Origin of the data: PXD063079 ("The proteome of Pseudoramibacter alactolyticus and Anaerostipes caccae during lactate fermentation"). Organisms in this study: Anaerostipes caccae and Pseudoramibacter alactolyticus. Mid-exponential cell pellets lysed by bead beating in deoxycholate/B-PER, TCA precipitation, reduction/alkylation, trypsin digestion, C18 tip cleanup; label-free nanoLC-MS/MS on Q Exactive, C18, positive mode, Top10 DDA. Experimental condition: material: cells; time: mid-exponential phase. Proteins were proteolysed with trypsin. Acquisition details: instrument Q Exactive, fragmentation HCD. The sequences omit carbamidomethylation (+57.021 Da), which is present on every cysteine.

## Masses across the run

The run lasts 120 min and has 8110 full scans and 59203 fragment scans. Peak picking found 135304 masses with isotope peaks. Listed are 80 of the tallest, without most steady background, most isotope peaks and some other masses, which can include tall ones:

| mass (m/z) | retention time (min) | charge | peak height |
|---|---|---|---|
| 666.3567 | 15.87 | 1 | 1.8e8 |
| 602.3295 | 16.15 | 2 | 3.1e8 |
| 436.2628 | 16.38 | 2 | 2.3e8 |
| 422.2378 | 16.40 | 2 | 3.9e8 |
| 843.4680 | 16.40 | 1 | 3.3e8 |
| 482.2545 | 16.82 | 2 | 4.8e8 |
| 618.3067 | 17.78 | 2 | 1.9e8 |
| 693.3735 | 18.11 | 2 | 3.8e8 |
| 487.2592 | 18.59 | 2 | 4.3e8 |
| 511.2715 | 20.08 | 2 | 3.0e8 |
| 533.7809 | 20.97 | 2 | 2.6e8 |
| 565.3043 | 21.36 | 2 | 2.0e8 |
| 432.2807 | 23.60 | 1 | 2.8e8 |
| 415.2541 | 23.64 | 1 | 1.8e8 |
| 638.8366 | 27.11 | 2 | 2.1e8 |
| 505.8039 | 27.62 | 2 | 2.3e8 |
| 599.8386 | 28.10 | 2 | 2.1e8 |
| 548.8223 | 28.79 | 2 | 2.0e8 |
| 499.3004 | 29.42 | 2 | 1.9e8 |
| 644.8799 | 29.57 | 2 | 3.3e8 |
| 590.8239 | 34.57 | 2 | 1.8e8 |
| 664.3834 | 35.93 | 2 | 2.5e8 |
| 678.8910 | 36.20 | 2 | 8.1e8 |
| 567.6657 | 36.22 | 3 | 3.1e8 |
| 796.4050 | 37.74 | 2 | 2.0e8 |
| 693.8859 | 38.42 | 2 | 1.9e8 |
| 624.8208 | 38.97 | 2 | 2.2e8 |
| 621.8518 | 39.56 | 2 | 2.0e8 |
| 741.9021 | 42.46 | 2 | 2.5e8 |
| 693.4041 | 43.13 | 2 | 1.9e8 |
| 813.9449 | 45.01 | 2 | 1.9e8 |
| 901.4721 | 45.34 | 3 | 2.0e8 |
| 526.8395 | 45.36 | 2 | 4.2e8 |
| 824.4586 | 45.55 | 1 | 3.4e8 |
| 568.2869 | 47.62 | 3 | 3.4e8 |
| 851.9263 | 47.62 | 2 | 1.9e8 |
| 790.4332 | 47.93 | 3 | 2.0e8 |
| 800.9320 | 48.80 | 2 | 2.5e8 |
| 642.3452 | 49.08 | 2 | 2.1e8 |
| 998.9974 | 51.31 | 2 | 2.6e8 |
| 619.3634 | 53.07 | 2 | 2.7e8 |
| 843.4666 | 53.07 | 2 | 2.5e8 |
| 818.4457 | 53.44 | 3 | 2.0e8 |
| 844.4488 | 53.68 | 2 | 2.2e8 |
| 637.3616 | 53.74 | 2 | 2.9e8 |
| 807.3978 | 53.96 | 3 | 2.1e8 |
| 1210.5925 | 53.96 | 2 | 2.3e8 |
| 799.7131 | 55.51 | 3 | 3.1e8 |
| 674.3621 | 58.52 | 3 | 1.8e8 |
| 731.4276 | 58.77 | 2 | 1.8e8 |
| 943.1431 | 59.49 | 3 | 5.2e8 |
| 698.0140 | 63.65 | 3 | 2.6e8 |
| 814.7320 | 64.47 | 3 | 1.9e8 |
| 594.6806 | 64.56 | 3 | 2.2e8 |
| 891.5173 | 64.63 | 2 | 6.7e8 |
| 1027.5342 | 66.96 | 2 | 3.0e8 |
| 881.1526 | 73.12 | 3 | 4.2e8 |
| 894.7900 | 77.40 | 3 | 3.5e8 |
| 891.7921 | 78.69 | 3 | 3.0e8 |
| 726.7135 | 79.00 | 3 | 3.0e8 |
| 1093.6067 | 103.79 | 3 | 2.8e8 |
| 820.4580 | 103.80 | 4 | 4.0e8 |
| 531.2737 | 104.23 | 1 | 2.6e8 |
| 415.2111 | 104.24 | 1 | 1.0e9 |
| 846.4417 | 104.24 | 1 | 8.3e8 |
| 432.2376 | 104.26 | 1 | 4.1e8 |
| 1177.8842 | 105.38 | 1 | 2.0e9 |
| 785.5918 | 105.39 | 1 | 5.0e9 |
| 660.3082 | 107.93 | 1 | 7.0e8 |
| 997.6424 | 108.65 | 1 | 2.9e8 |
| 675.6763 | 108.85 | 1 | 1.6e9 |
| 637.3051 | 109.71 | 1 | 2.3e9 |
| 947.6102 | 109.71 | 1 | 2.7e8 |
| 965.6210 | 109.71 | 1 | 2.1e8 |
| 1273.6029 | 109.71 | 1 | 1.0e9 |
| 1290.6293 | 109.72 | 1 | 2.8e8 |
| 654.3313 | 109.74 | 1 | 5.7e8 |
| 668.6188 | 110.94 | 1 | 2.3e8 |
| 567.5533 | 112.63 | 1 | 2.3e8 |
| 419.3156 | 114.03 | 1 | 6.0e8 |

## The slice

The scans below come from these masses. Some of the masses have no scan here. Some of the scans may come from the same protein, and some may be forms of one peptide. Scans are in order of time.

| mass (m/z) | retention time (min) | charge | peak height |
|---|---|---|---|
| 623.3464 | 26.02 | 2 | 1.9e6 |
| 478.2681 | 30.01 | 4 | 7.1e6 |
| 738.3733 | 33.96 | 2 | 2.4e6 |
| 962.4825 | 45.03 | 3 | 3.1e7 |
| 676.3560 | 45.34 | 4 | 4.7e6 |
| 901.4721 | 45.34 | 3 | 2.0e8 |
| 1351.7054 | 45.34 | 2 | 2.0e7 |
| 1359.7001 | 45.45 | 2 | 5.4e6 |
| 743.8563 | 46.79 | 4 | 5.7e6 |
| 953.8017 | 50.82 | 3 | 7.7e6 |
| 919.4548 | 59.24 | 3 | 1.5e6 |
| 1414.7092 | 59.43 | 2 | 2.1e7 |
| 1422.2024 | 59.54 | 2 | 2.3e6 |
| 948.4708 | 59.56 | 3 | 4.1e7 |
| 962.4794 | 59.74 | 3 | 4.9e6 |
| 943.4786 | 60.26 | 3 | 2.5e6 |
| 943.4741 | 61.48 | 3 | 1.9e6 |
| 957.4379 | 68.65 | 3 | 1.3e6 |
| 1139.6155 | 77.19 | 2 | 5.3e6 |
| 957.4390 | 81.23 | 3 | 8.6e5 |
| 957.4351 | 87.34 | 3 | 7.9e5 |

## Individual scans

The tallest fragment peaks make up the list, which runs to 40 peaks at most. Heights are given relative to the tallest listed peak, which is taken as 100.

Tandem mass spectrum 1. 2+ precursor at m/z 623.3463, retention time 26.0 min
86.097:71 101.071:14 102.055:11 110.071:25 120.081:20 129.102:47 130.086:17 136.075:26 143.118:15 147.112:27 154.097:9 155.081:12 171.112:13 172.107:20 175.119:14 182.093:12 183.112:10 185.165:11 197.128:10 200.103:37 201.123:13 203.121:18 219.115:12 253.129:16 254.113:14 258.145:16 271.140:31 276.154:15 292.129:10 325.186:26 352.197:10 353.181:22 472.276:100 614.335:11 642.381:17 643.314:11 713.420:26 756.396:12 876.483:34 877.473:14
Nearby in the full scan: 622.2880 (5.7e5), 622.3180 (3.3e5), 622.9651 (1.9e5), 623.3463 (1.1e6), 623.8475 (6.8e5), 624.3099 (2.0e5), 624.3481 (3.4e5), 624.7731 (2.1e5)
Assignments: 86.097 imm. L/I | 101.071 a_1 | 102.055 imm. E | 129.102 y_1-H2O | 130.086 y_1-NH3 | 136.075 imm. Y | 143.118 int. AV-CO | 147.112 y_1 | 171.112 int. AV | 172.107 a_2 | 182.093 b_2-H2O | 197.128 int. PV | 200.103 b_2 | 253.129 b_3-H2O | 254.113 b_3-NH3 | 258.145 y_2-H2O | 271.140 b_3 | 276.154 y_2 | 292.129 int. YAG | 352.197 b_4-H2O | 353.181 b_4-NH3 | 472.276 y_4 | 614.335 precursor-H2O(2+) | 642.381 y_6 | 643.314 b_7-H2O | 713.420 y_7 | 756.396 b_8-H2O | 876.483 y_8
Match: QAAVYAGIPVEK (confident)
From: Acetyl-CoA acetyltransferase (HMP0721_1667, E6MHW2)

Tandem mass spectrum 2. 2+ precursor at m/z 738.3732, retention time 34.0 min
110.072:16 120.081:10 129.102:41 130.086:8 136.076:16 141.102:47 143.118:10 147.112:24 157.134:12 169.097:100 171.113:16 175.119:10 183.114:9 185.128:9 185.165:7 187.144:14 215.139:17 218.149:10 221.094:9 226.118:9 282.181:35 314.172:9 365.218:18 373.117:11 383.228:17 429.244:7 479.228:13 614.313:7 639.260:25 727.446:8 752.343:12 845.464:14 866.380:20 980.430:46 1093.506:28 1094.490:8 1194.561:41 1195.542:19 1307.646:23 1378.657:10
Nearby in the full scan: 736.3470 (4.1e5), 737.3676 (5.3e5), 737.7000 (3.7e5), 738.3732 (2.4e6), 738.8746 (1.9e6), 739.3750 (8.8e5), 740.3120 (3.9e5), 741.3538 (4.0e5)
Assignments: 129.102 y_1-H2O | 130.086 y_1-NH3 | 141.102 a_2 | 147.112 y_1 | 157.134 int. AL-CO | 169.097 b_2 | 185.128 int. AL | 187.144 int. LT-CO | 215.139 int. LT | 282.181 b_3 | 365.218 b_4-H2O | 383.228 b_4 | 479.228 y_5 | 639.260 y_6 | 752.343 y_7 | 866.380 y_8 | 980.430 y_9 | 1093.506 y_10 | 1194.561 y_11 | 1307.646 y_12
Match: PALTLNNLCGSGMK (confident)
From: Acetyl-CoA acetyltransferase (HMP0721_1667, E6MHW2)

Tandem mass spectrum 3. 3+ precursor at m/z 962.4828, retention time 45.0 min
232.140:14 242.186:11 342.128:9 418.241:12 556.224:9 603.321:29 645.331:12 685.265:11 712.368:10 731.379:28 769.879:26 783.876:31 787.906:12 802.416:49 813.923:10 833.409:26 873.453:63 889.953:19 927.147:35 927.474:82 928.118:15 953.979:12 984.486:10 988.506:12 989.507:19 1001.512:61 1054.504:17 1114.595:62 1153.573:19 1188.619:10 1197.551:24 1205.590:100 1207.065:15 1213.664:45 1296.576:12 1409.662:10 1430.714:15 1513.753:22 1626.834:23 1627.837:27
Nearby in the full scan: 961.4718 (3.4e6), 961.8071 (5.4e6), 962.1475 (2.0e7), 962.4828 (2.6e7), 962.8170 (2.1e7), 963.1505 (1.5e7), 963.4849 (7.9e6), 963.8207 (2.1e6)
Assignments: 232.140 y_2 | 342.128 int. PED | 418.241 y_4 | 556.224 int. PEDVD | 603.321 y_6 | 685.265 int. PEDVDE | 731.379 y_7 | 802.416 y_8 | 873.453 y_9 | 984.486 y_10-NH3 | 1001.512 y_10 | 1114.595 y_11 | 1213.664 y_12 | 1430.714 y_14 | 1513.753 y_15-CH4SO | 1626.834 y_16-CH4SO | 1627.837 y_16-CH4SO+i
Match: AGIK(ac)PEDVDEVLM(ox)GCVLQAAQGQSVGR (fairly confident)
From: Acetyl-CoA acetyltransferase (HMP0721_1667, E6MHW2)

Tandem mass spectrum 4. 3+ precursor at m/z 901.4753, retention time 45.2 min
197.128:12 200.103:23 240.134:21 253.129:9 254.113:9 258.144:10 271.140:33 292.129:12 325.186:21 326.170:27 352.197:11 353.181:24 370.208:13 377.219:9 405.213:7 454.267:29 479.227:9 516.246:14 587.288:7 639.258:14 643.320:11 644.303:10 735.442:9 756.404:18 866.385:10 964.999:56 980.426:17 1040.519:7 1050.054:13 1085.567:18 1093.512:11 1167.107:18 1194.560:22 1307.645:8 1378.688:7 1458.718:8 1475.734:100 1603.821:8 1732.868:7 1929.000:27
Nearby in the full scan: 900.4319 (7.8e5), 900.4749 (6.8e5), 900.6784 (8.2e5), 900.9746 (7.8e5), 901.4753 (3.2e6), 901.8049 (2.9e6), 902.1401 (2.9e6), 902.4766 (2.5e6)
Against scan 2, this peptide measures about 1226.67 Da heavier. The peaks in common include that scan's y_5, y_6, y_8, y_9, y_10, y_11 and y_12.
Assignments: 197.128 int. PV | 200.103 b_2 | 240.134 int. EK-H2O | 253.129 b_3-H2O | 254.113 b_3-NH3 | 258.144 int. EK | 271.140 b_3 | 292.129 int. YAG | 326.170 int. PVE | 352.197 b_4-H2O | 353.181 b_4-NH3 | 370.208 b_4 | 405.213 int. AAVY | 454.267 int. PVEK | 479.227 y_5 | 516.246 b_5-NH3 | 587.288 b_6-NH3 | 639.258 y_6 | 643.320 b_7-H2O | 644.303 b_7-NH3 | 756.404 b_8-H2O | 866.385 y_8 | 964.999 y_18(2+) | 980.426 y_9 | 1050.054 y_20(2+) | 1085.567 y_21(2+) | 1093.512 y_10 | 1167.107 y_22(2+) | 1194.560 y_11 | 1307.645 y_12 | 1378.688 y_13 | 1458.718 y_14-NH3 | 1475.734 y_14 | 1603.821 y_15 | 1732.868 y_16 | 1929.000 y_18
Match: QAAVYAGIPVEKPALTLNNLCGSGMK (confident)
From: Acetyl-CoA acetyltransferase (HMP0721_1667, E6MHW2)

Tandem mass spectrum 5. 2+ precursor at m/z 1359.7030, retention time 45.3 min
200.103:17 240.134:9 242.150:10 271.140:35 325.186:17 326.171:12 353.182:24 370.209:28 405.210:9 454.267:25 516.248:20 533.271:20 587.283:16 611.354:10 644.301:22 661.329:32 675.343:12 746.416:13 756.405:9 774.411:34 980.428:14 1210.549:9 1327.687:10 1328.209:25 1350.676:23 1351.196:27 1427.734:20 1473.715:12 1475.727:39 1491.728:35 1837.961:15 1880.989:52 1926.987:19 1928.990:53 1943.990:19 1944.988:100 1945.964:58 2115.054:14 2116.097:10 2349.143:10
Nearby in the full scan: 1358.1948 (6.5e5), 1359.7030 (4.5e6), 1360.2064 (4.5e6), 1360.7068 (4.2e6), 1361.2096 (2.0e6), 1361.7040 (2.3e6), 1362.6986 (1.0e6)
Against scan 4, this peptide measures about 15.99 Da heavier. Shared peaks include that scan's b_2, b_3 and b_4. Moved by the same mass: scan 4's y_11 to 1210.549, y_14 to 1491.728, y_18 to 1944.988.
Assignments: 200.103 b_2 | 242.150 int. AAV | 271.140 b_3 | 326.171 int. PVE | 353.182 b_4-NH3 | 370.209 b_4 | 405.210 int. AAVY | 454.267 int. PVEK | 516.248 b_5-NH3 | 533.271 b_5 | 587.283 b_6-NH3 | 644.301 b_7-NH3 | 661.329 b_7 | 746.416 b_15-NH3(2+) | 756.405 b_8-H2O | 774.411 b_8 | 1210.549 y_11 | 1351.196 precursor-NH3(2+) | 1427.734 y_14-CH4SO | 1473.715 y_14-H2O | 1491.728 y_14 | 1880.989 y_18-CH4SO | 1926.987 y_18-H2O | 1944.988 y_18
Match: QAAVYAGIPVEKPALTLNNLCGSGM(ox)K (fairly confident)
From: Acetyl-CoA acetyltransferase (HMP0721_1667, E6MHW2)

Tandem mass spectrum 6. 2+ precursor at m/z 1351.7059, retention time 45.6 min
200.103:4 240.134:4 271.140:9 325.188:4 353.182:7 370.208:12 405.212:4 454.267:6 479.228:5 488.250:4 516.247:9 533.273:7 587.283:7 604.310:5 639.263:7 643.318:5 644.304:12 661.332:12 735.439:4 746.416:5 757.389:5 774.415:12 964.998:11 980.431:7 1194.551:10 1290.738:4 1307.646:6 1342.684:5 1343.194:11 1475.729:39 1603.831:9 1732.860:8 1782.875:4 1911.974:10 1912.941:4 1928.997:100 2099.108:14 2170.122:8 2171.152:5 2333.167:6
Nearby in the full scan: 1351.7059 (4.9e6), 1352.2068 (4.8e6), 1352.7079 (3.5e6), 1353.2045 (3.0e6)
Same neutral mass as scan 4, at another charge and at about the same time. Shared peaks include scan 4's y_9, y_11, y_12, y_14, y_15, y_16, y_18 and y_18(2+).
Assignments: 200.103 b_2 | 271.140 b_3 | 353.182 b_4-NH3 | 370.208 b_4 | 405.212 int. AAVY | 454.267 int. PVEK | 479.228 y_5 | 516.247 b_5-NH3 | 533.273 b_5 | 587.283 b_6-NH3 | 604.310 b_6 | 639.263 y_6 | 643.318 b_7-H2O | 644.304 b_7-NH3 | 661.332 b_7 | 746.416 b_15-NH3(2+) | 757.389 b_8-NH3 | 774.415 b_8 | 964.998 y_18(2+) | 980.431 y_9 | 1194.551 y_11 | 1307.646 y_12 | 1342.684 precursor-H2O(2+) | 1343.194 precursor-NH3(2+) | 1475.729 y_14 | 1603.831 y_15 | 1732.860 y_16 | 1911.974 y_18-NH3 | 1928.997 y_18 | 2099.108 y_20 | 2170.122 y_21 | 2333.167 y_22
Match: QAAVYAGIPVEKPALTLNNLCGSGMK (confident)
From: Acetyl-CoA acetyltransferase (HMP0721_1667, E6MHW2)

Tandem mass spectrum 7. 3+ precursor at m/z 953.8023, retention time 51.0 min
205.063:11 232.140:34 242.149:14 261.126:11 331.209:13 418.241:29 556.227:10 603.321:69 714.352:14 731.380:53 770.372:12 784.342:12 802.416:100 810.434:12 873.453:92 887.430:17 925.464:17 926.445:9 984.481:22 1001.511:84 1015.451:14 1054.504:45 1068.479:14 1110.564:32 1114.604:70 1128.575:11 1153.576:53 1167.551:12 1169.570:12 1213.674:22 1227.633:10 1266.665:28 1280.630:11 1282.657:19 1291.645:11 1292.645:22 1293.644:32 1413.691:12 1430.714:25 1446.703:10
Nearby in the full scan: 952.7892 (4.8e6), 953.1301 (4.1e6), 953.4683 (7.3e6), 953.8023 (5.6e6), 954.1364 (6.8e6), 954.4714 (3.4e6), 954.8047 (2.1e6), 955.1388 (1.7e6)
Assignments: none made
Match: no confident match

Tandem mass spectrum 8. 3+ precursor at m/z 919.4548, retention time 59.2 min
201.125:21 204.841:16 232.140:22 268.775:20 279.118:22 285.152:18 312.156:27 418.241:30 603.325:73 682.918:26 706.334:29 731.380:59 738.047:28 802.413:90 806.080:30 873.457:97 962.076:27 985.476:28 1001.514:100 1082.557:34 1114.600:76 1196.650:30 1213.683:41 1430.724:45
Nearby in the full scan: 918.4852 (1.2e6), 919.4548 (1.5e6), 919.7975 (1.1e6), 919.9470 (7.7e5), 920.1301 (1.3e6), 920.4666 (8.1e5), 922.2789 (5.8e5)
Against scan 3, this peptide measures about 129.08 Da lighter. Shared peaks include scan 3's y_6, y_7, y_8, y_9, y_10, y_11, y_12 and y_14.
Assignments: 232.140 y_2 | 312.156 b_6-NH3(2+) | 418.241 y_4 | 603.325 y_6 | 731.380 y_7 | 802.413 y_8 | 873.457 y_9 | 1001.514 y_10 | 1114.600 y_11 | 1196.650 y_12-NH3 | 1213.683 y_12 | 1430.724 y_14
Match: GIKPEDVDEVLMGCVLQAAQGQSVGR (fairly confident)
From: Acetyl-CoA acetyltransferase (HMP0721_1667, E6MHW2)

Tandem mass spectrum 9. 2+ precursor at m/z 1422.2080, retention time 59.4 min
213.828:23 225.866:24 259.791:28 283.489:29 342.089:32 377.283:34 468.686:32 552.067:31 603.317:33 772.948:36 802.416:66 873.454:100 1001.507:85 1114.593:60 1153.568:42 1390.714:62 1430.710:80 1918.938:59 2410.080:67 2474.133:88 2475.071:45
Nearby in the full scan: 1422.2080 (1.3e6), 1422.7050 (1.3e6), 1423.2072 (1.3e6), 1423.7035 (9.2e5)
Relative to scan 3, this peptide measures about 42.03 Da lighter. Recurring here: scan 3's y_6, y_8, y_9, y_10, y_11 and y_14.
Assignments: 603.317 y_6 | 802.416 y_8 | 873.454 y_9 | 1001.507 y_10 | 1114.593 y_11 | 1153.568 b_11 | 1430.710 y_14 | 1918.938 y_18 | 2474.133 y_23
Match: AGIKPEDVDEVLM(ox)GCVLQAAQGQSVGR (fairly confident)
From: Acetyl-CoA acetyltransferase (HMP0721_1667, E6MHW2)

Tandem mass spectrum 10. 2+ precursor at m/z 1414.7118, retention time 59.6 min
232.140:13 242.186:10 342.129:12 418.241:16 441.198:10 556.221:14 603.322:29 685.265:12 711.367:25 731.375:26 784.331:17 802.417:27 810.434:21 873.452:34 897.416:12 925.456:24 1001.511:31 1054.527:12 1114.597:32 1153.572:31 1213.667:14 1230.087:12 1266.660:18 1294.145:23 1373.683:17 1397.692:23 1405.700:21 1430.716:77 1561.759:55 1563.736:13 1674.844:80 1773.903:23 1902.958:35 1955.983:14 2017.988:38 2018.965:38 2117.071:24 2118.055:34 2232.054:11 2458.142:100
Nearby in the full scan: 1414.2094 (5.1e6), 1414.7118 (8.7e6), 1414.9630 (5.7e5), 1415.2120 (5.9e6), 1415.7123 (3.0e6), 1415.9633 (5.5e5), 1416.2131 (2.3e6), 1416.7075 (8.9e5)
Assignments: 232.140 y_2 | 242.186 int. IK | 342.129 int. PED | 418.241 y_4 | 441.198 int. PEDV | 556.221 int. PEDVD | 603.322 y_6 | 685.265 int. PEDVDE | 711.367 b_7 | 731.375 y_7 | 802.417 y_8 | 810.434 b_8 | 873.452 y_9 | 925.456 b_9 | 1001.511 y_10 | 1114.597 y_11 | 1153.572 b_11 | 1213.667 y_12 | 1266.660 b_12 | 1373.683 y_13 | 1397.692 b_13 | 1405.700 precursor-NH3(2+) | 1430.716 y_14 | 1561.759 y_15 | 1674.844 y_16 | 1773.903 y_17 | 1902.958 y_18 | 2017.988 y_19 | 2117.071 y_20 | 2232.054 y_21 | 2458.142 y_23
Match: AGIKPEDVDEVLMGCVLQAAQGQSVGR with an M+1 precursor (confident)
From: Acetyl-CoA acetyltransferase (HMP0721_1667, E6MHW2)

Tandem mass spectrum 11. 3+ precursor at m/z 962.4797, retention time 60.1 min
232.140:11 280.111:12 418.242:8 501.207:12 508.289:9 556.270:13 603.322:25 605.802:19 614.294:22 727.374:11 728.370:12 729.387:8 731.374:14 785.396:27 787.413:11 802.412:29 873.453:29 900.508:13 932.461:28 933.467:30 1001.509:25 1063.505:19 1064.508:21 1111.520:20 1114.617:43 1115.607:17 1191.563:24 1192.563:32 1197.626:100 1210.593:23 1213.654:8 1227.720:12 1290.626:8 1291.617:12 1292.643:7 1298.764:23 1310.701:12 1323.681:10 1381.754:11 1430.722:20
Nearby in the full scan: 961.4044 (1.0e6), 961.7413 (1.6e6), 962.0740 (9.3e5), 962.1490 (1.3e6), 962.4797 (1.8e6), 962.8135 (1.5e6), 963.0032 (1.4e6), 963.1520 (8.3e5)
Same precursor as scan 3, but 15 min later. The peaks in common include that scan's y_6, y_7, y_8, y_9, y_10, y_11, y_12 and y_14.
Assignments: 232.140 y_2 | 418.242 y_4 | 603.322 y_6 | 731.374 y_7 | 785.396 y_8-NH3 | 802.412 y_8 | 873.453 y_9 | 1001.509 y_10 | 1114.617 y_11 | 1213.654 y_12 | 1291.617 b_12-NH3 | 1430.722 y_14
Match: AGIK(ac)PEDVDEVLM(ox)GCVLQAAQGQSVGR (fairly confident)
From: Acetyl-CoA acetyltransferase (HMP0721_1667, E6MHW2)

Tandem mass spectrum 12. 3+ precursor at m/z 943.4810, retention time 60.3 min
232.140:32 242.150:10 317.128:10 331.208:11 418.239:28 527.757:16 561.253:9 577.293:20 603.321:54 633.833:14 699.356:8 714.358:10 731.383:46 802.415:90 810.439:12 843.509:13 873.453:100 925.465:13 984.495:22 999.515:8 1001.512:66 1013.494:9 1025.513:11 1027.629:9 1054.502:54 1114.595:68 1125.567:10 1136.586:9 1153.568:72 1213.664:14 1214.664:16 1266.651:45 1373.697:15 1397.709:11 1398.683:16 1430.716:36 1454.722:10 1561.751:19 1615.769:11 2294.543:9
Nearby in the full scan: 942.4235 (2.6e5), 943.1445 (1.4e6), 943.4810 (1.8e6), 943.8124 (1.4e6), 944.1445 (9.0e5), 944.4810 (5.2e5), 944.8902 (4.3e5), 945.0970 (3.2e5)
Assignments: 232.140 y_2 | 242.150 b_3 | 317.128 int. GCV | 331.208 y_3 | 418.239 y_4 | 527.757 b_10(2+) | 577.293 b_11(2+) | 603.321 y_6 | 633.833 b_12(2+) | 699.356 b_13(2+) | 714.358 y_7-NH3 | 731.383 y_7 | 802.415 y_8 | 810.439 b_8 | 873.453 y_9 | 925.465 b_9 | 984.495 y_10-NH3 | 1001.512 y_10 | 1013.494 b_19(2+) | 1054.502 b_10 | 1114.595 y_11 | 1153.568 b_11 | 1213.664 y_12 | 1214.664 y_12+i | 1266.651 b_12 | 1373.697 y_13 | 1397.709 b_13 | 1430.716 y_14 | 1454.722 b_14 | 1561.751 y_15
Match: AGIKPEDVDEVLMGCVLQAAQGQSVGR with an M+1 precursor (confident)
From: Acetyl-CoA acetyltransferase (HMP0721_1667, E6MHW2)

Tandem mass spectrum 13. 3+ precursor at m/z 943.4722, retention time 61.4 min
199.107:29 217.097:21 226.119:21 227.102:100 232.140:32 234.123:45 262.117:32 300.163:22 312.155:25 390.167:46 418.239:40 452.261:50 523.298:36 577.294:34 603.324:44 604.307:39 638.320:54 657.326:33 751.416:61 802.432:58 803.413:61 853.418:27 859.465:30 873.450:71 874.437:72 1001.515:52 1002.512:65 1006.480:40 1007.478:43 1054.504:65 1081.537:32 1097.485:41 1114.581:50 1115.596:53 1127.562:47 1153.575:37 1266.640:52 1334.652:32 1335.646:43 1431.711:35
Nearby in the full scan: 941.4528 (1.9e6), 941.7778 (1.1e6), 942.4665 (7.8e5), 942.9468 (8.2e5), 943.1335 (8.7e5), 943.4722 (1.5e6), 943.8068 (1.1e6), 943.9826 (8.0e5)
Assignments: 232.140 y_2 | 418.239 y_4 | 577.294 b_11(2+) | 603.324 y_6 | 803.413 y_8 | 874.437 y_9 | 1002.512 y_10 | 1054.504 b_10 | 1115.596 y_11 | 1153.575 b_11 | 1266.640 b_12 | 1431.711 y_14
Match: AGIKPEDVDEVLMGCVLQAAQ(deam)GQSVGR (doubtful); or AGIKPEDVDEVLMGCVLQAAQGQ(deam)SVGR (doubtful); or AGIKPEDVDEVLMGCVLQ(deam)AAQGQSVGR (doubtful); or AGIKPEDVDEVLMGCVLQAAQGQSVGR with an M+1 precursor (doubtful)
From: Acetyl-CoA acetyltransferase (HMP0721_1667, E6MHW2)

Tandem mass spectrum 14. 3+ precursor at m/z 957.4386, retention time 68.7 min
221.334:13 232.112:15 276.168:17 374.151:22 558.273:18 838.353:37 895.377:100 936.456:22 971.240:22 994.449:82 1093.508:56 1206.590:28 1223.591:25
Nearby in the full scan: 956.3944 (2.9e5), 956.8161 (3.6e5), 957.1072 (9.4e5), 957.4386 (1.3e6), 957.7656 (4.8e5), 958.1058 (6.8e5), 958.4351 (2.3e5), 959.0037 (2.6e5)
Assignments: 232.112 a_2 | 276.168 y_2 | 374.151 b_3 | 558.273 b_5 | 838.353 y_7 | 895.377 y_8 | 994.449 y_9 | 1093.508 y_10 | 1206.590 y_11
Match: CVNLAADMIM(ox)AGDADVLVVGGMENMTR with an M+1 precursor (tentative); or CVNLAADM(ox)IMAGDADVLVVGGMENMTR with an M+1 precursor (tentative)
Positional isomers that this scan does not fully resolve.
From: Acetyl-CoA acetyltransferase (HMP0721_1667, E6MHW2)

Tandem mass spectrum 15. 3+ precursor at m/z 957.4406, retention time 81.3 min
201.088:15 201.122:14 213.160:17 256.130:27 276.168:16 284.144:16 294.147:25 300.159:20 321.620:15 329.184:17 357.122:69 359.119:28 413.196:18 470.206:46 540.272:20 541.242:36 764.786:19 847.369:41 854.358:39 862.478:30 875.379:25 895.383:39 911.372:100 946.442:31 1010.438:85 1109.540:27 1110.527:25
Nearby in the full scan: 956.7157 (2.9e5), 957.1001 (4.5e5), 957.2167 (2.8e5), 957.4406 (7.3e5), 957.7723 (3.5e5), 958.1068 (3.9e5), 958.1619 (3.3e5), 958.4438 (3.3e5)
Assignments: 213.160 int. VL | 276.168 y_2 | 357.122 b_3-NH3 | 359.119 int. GDAD | 470.206 b_4-NH3 | 541.242 b_5-NH3 | 854.358 y_7 | 875.379 b_8 | 911.372 y_8 | 946.442 y_9-CH4SO | 1010.438 y_9
Match: CVNLAADMIMAGDADVLVVGGM(ox)ENMTR with an M+1 precursor (tentative); or CVNLAADMIMAGDADVLVVGGMENM(ox)TR with an M+1 precursor (doubtful)
Positional isomers that this scan does not fully resolve.
From: Acetyl-CoA acetyltransferase (HMP0721_1667, E6MHW2), if the peptide is right

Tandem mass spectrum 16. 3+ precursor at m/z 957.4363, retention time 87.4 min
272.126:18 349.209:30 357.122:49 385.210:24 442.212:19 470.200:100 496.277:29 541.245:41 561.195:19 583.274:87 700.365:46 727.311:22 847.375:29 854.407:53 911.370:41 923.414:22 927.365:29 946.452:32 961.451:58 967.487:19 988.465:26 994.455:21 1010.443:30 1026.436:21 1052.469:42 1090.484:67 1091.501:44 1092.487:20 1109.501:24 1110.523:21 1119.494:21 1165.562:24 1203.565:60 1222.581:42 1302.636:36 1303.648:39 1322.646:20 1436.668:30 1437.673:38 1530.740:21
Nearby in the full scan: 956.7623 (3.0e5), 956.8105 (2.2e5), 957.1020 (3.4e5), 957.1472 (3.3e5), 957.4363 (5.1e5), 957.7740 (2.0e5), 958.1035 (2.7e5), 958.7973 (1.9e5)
Assignments: 357.122 b_3-NH3 | 470.200 b_4-NH3 | 541.245 b_5-NH3 | 727.311 b_7-NH3 | 911.370 y_8 | 988.465 b_9 | 1010.443 y_9 | 1091.501 y_10-H2O | 1092.487 y_10-NH3 | 1109.501 y_10 | 1119.494 b_10 | 1222.581 y_11 | 1303.648 y_12-H2O | 1436.668 y_13 | 1437.673 y_13+i
Match: CVNLAADMIMAGDADVLVVGGM(ox)ENMTR with an M+1 precursor (tentative); or CVNLAADMIMAGDADVLVVGGMENM(ox)TR with an M+1 precursor (doubtful)
Positional isomers that this scan does not fully resolve.
From: Acetyl-CoA acetyltransferase (HMP0721_1667, E6MHW2)

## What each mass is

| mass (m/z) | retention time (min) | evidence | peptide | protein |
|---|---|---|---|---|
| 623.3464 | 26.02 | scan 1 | QAAVYAGIPVEK | Acetyl-CoA acetyltransferase (E6MHW2) |
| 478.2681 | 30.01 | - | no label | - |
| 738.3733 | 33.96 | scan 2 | PALTLNNLCGSGMK | Acetyl-CoA acetyltransferase (E6MHW2) |
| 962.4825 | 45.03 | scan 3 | AGIK(ac)PEDVDEVLM(ox)GCVLQAAQGQSVGR | Acetyl-CoA acetyltransferase (E6MHW2) |
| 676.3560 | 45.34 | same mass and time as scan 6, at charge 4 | QAAVYAGIPVEKPALTLNNLCGSGMK | Acetyl-CoA acetyltransferase (E6MHW2) |
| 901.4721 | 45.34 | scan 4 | QAAVYAGIPVEKPALTLNNLCGSGMK | Acetyl-CoA acetyltransferase (E6MHW2) |
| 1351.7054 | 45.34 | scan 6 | QAAVYAGIPVEKPALTLNNLCGSGMK | Acetyl-CoA acetyltransferase (E6MHW2) |
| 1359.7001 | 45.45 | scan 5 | QAAVYAGIPVEKPALTLNNLCGSGM(ox)K | Acetyl-CoA acetyltransferase (E6MHW2) |
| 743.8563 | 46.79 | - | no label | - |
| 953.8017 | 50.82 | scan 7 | no label | - |
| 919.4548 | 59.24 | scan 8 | GIKPEDVDEVLMGCVLQAAQGQSVGR | Acetyl-CoA acetyltransferase (E6MHW2) |
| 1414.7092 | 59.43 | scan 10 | AGIKPEDVDEVLMGCVLQAAQGQSVGR with an M+1 precursor | Acetyl-CoA acetyltransferase (E6MHW2) |
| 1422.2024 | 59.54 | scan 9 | AGIKPEDVDEVLM(ox)GCVLQAAQGQSVGR | Acetyl-CoA acetyltransferase (E6MHW2) |
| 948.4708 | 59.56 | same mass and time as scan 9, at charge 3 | AGIKPEDVDEVLM(ox)GCVLQAAQGQSVGR | Acetyl-CoA acetyltransferase (E6MHW2) |
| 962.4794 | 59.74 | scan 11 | AGIK(ac)PEDVDEVLM(ox)GCVLQAAQGQSVGR | Acetyl-CoA acetyltransferase (E6MHW2) |
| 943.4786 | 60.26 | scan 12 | AGIKPEDVDEVLMGCVLQAAQGQSVGR with an M+1 precursor | Acetyl-CoA acetyltransferase (E6MHW2) |
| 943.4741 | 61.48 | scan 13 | AGIKPEDVDEVLMGCVLQAAQ(deam)GQSVGR (modification uncertain) | Acetyl-CoA acetyltransferase (E6MHW2) |
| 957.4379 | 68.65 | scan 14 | CVNLAADMIM(ox)AGDADVLVVGGMENMTR with an M+1 precursor (site uncertain) | Acetyl-CoA acetyltransferase (E6MHW2) |
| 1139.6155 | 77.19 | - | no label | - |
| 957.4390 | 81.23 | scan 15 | CVNLAADMIMAGDADVLVVGGM(ox)ENMTR with an M+1 precursor (only a guess) | Acetyl-CoA acetyltransferase (E6MHW2), if the peptide is right |
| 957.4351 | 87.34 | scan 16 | CVNLAADMIMAGDADVLVVGGM(ox)ENMTR with an M+1 precursor (site uncertain) | Acetyl-CoA acetyltransferase (E6MHW2) |

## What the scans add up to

- Scans 1, 2, 3, 4, 5, 6, 8, 9, 10, 11, 12, 13, 14 and 16: 6 peptides of Acetyl-CoA acetyltransferase (HMP0721_1667, E6MHW2). These scans cover residues 47-126 of its 399 residues. Scan 15 may belong here too.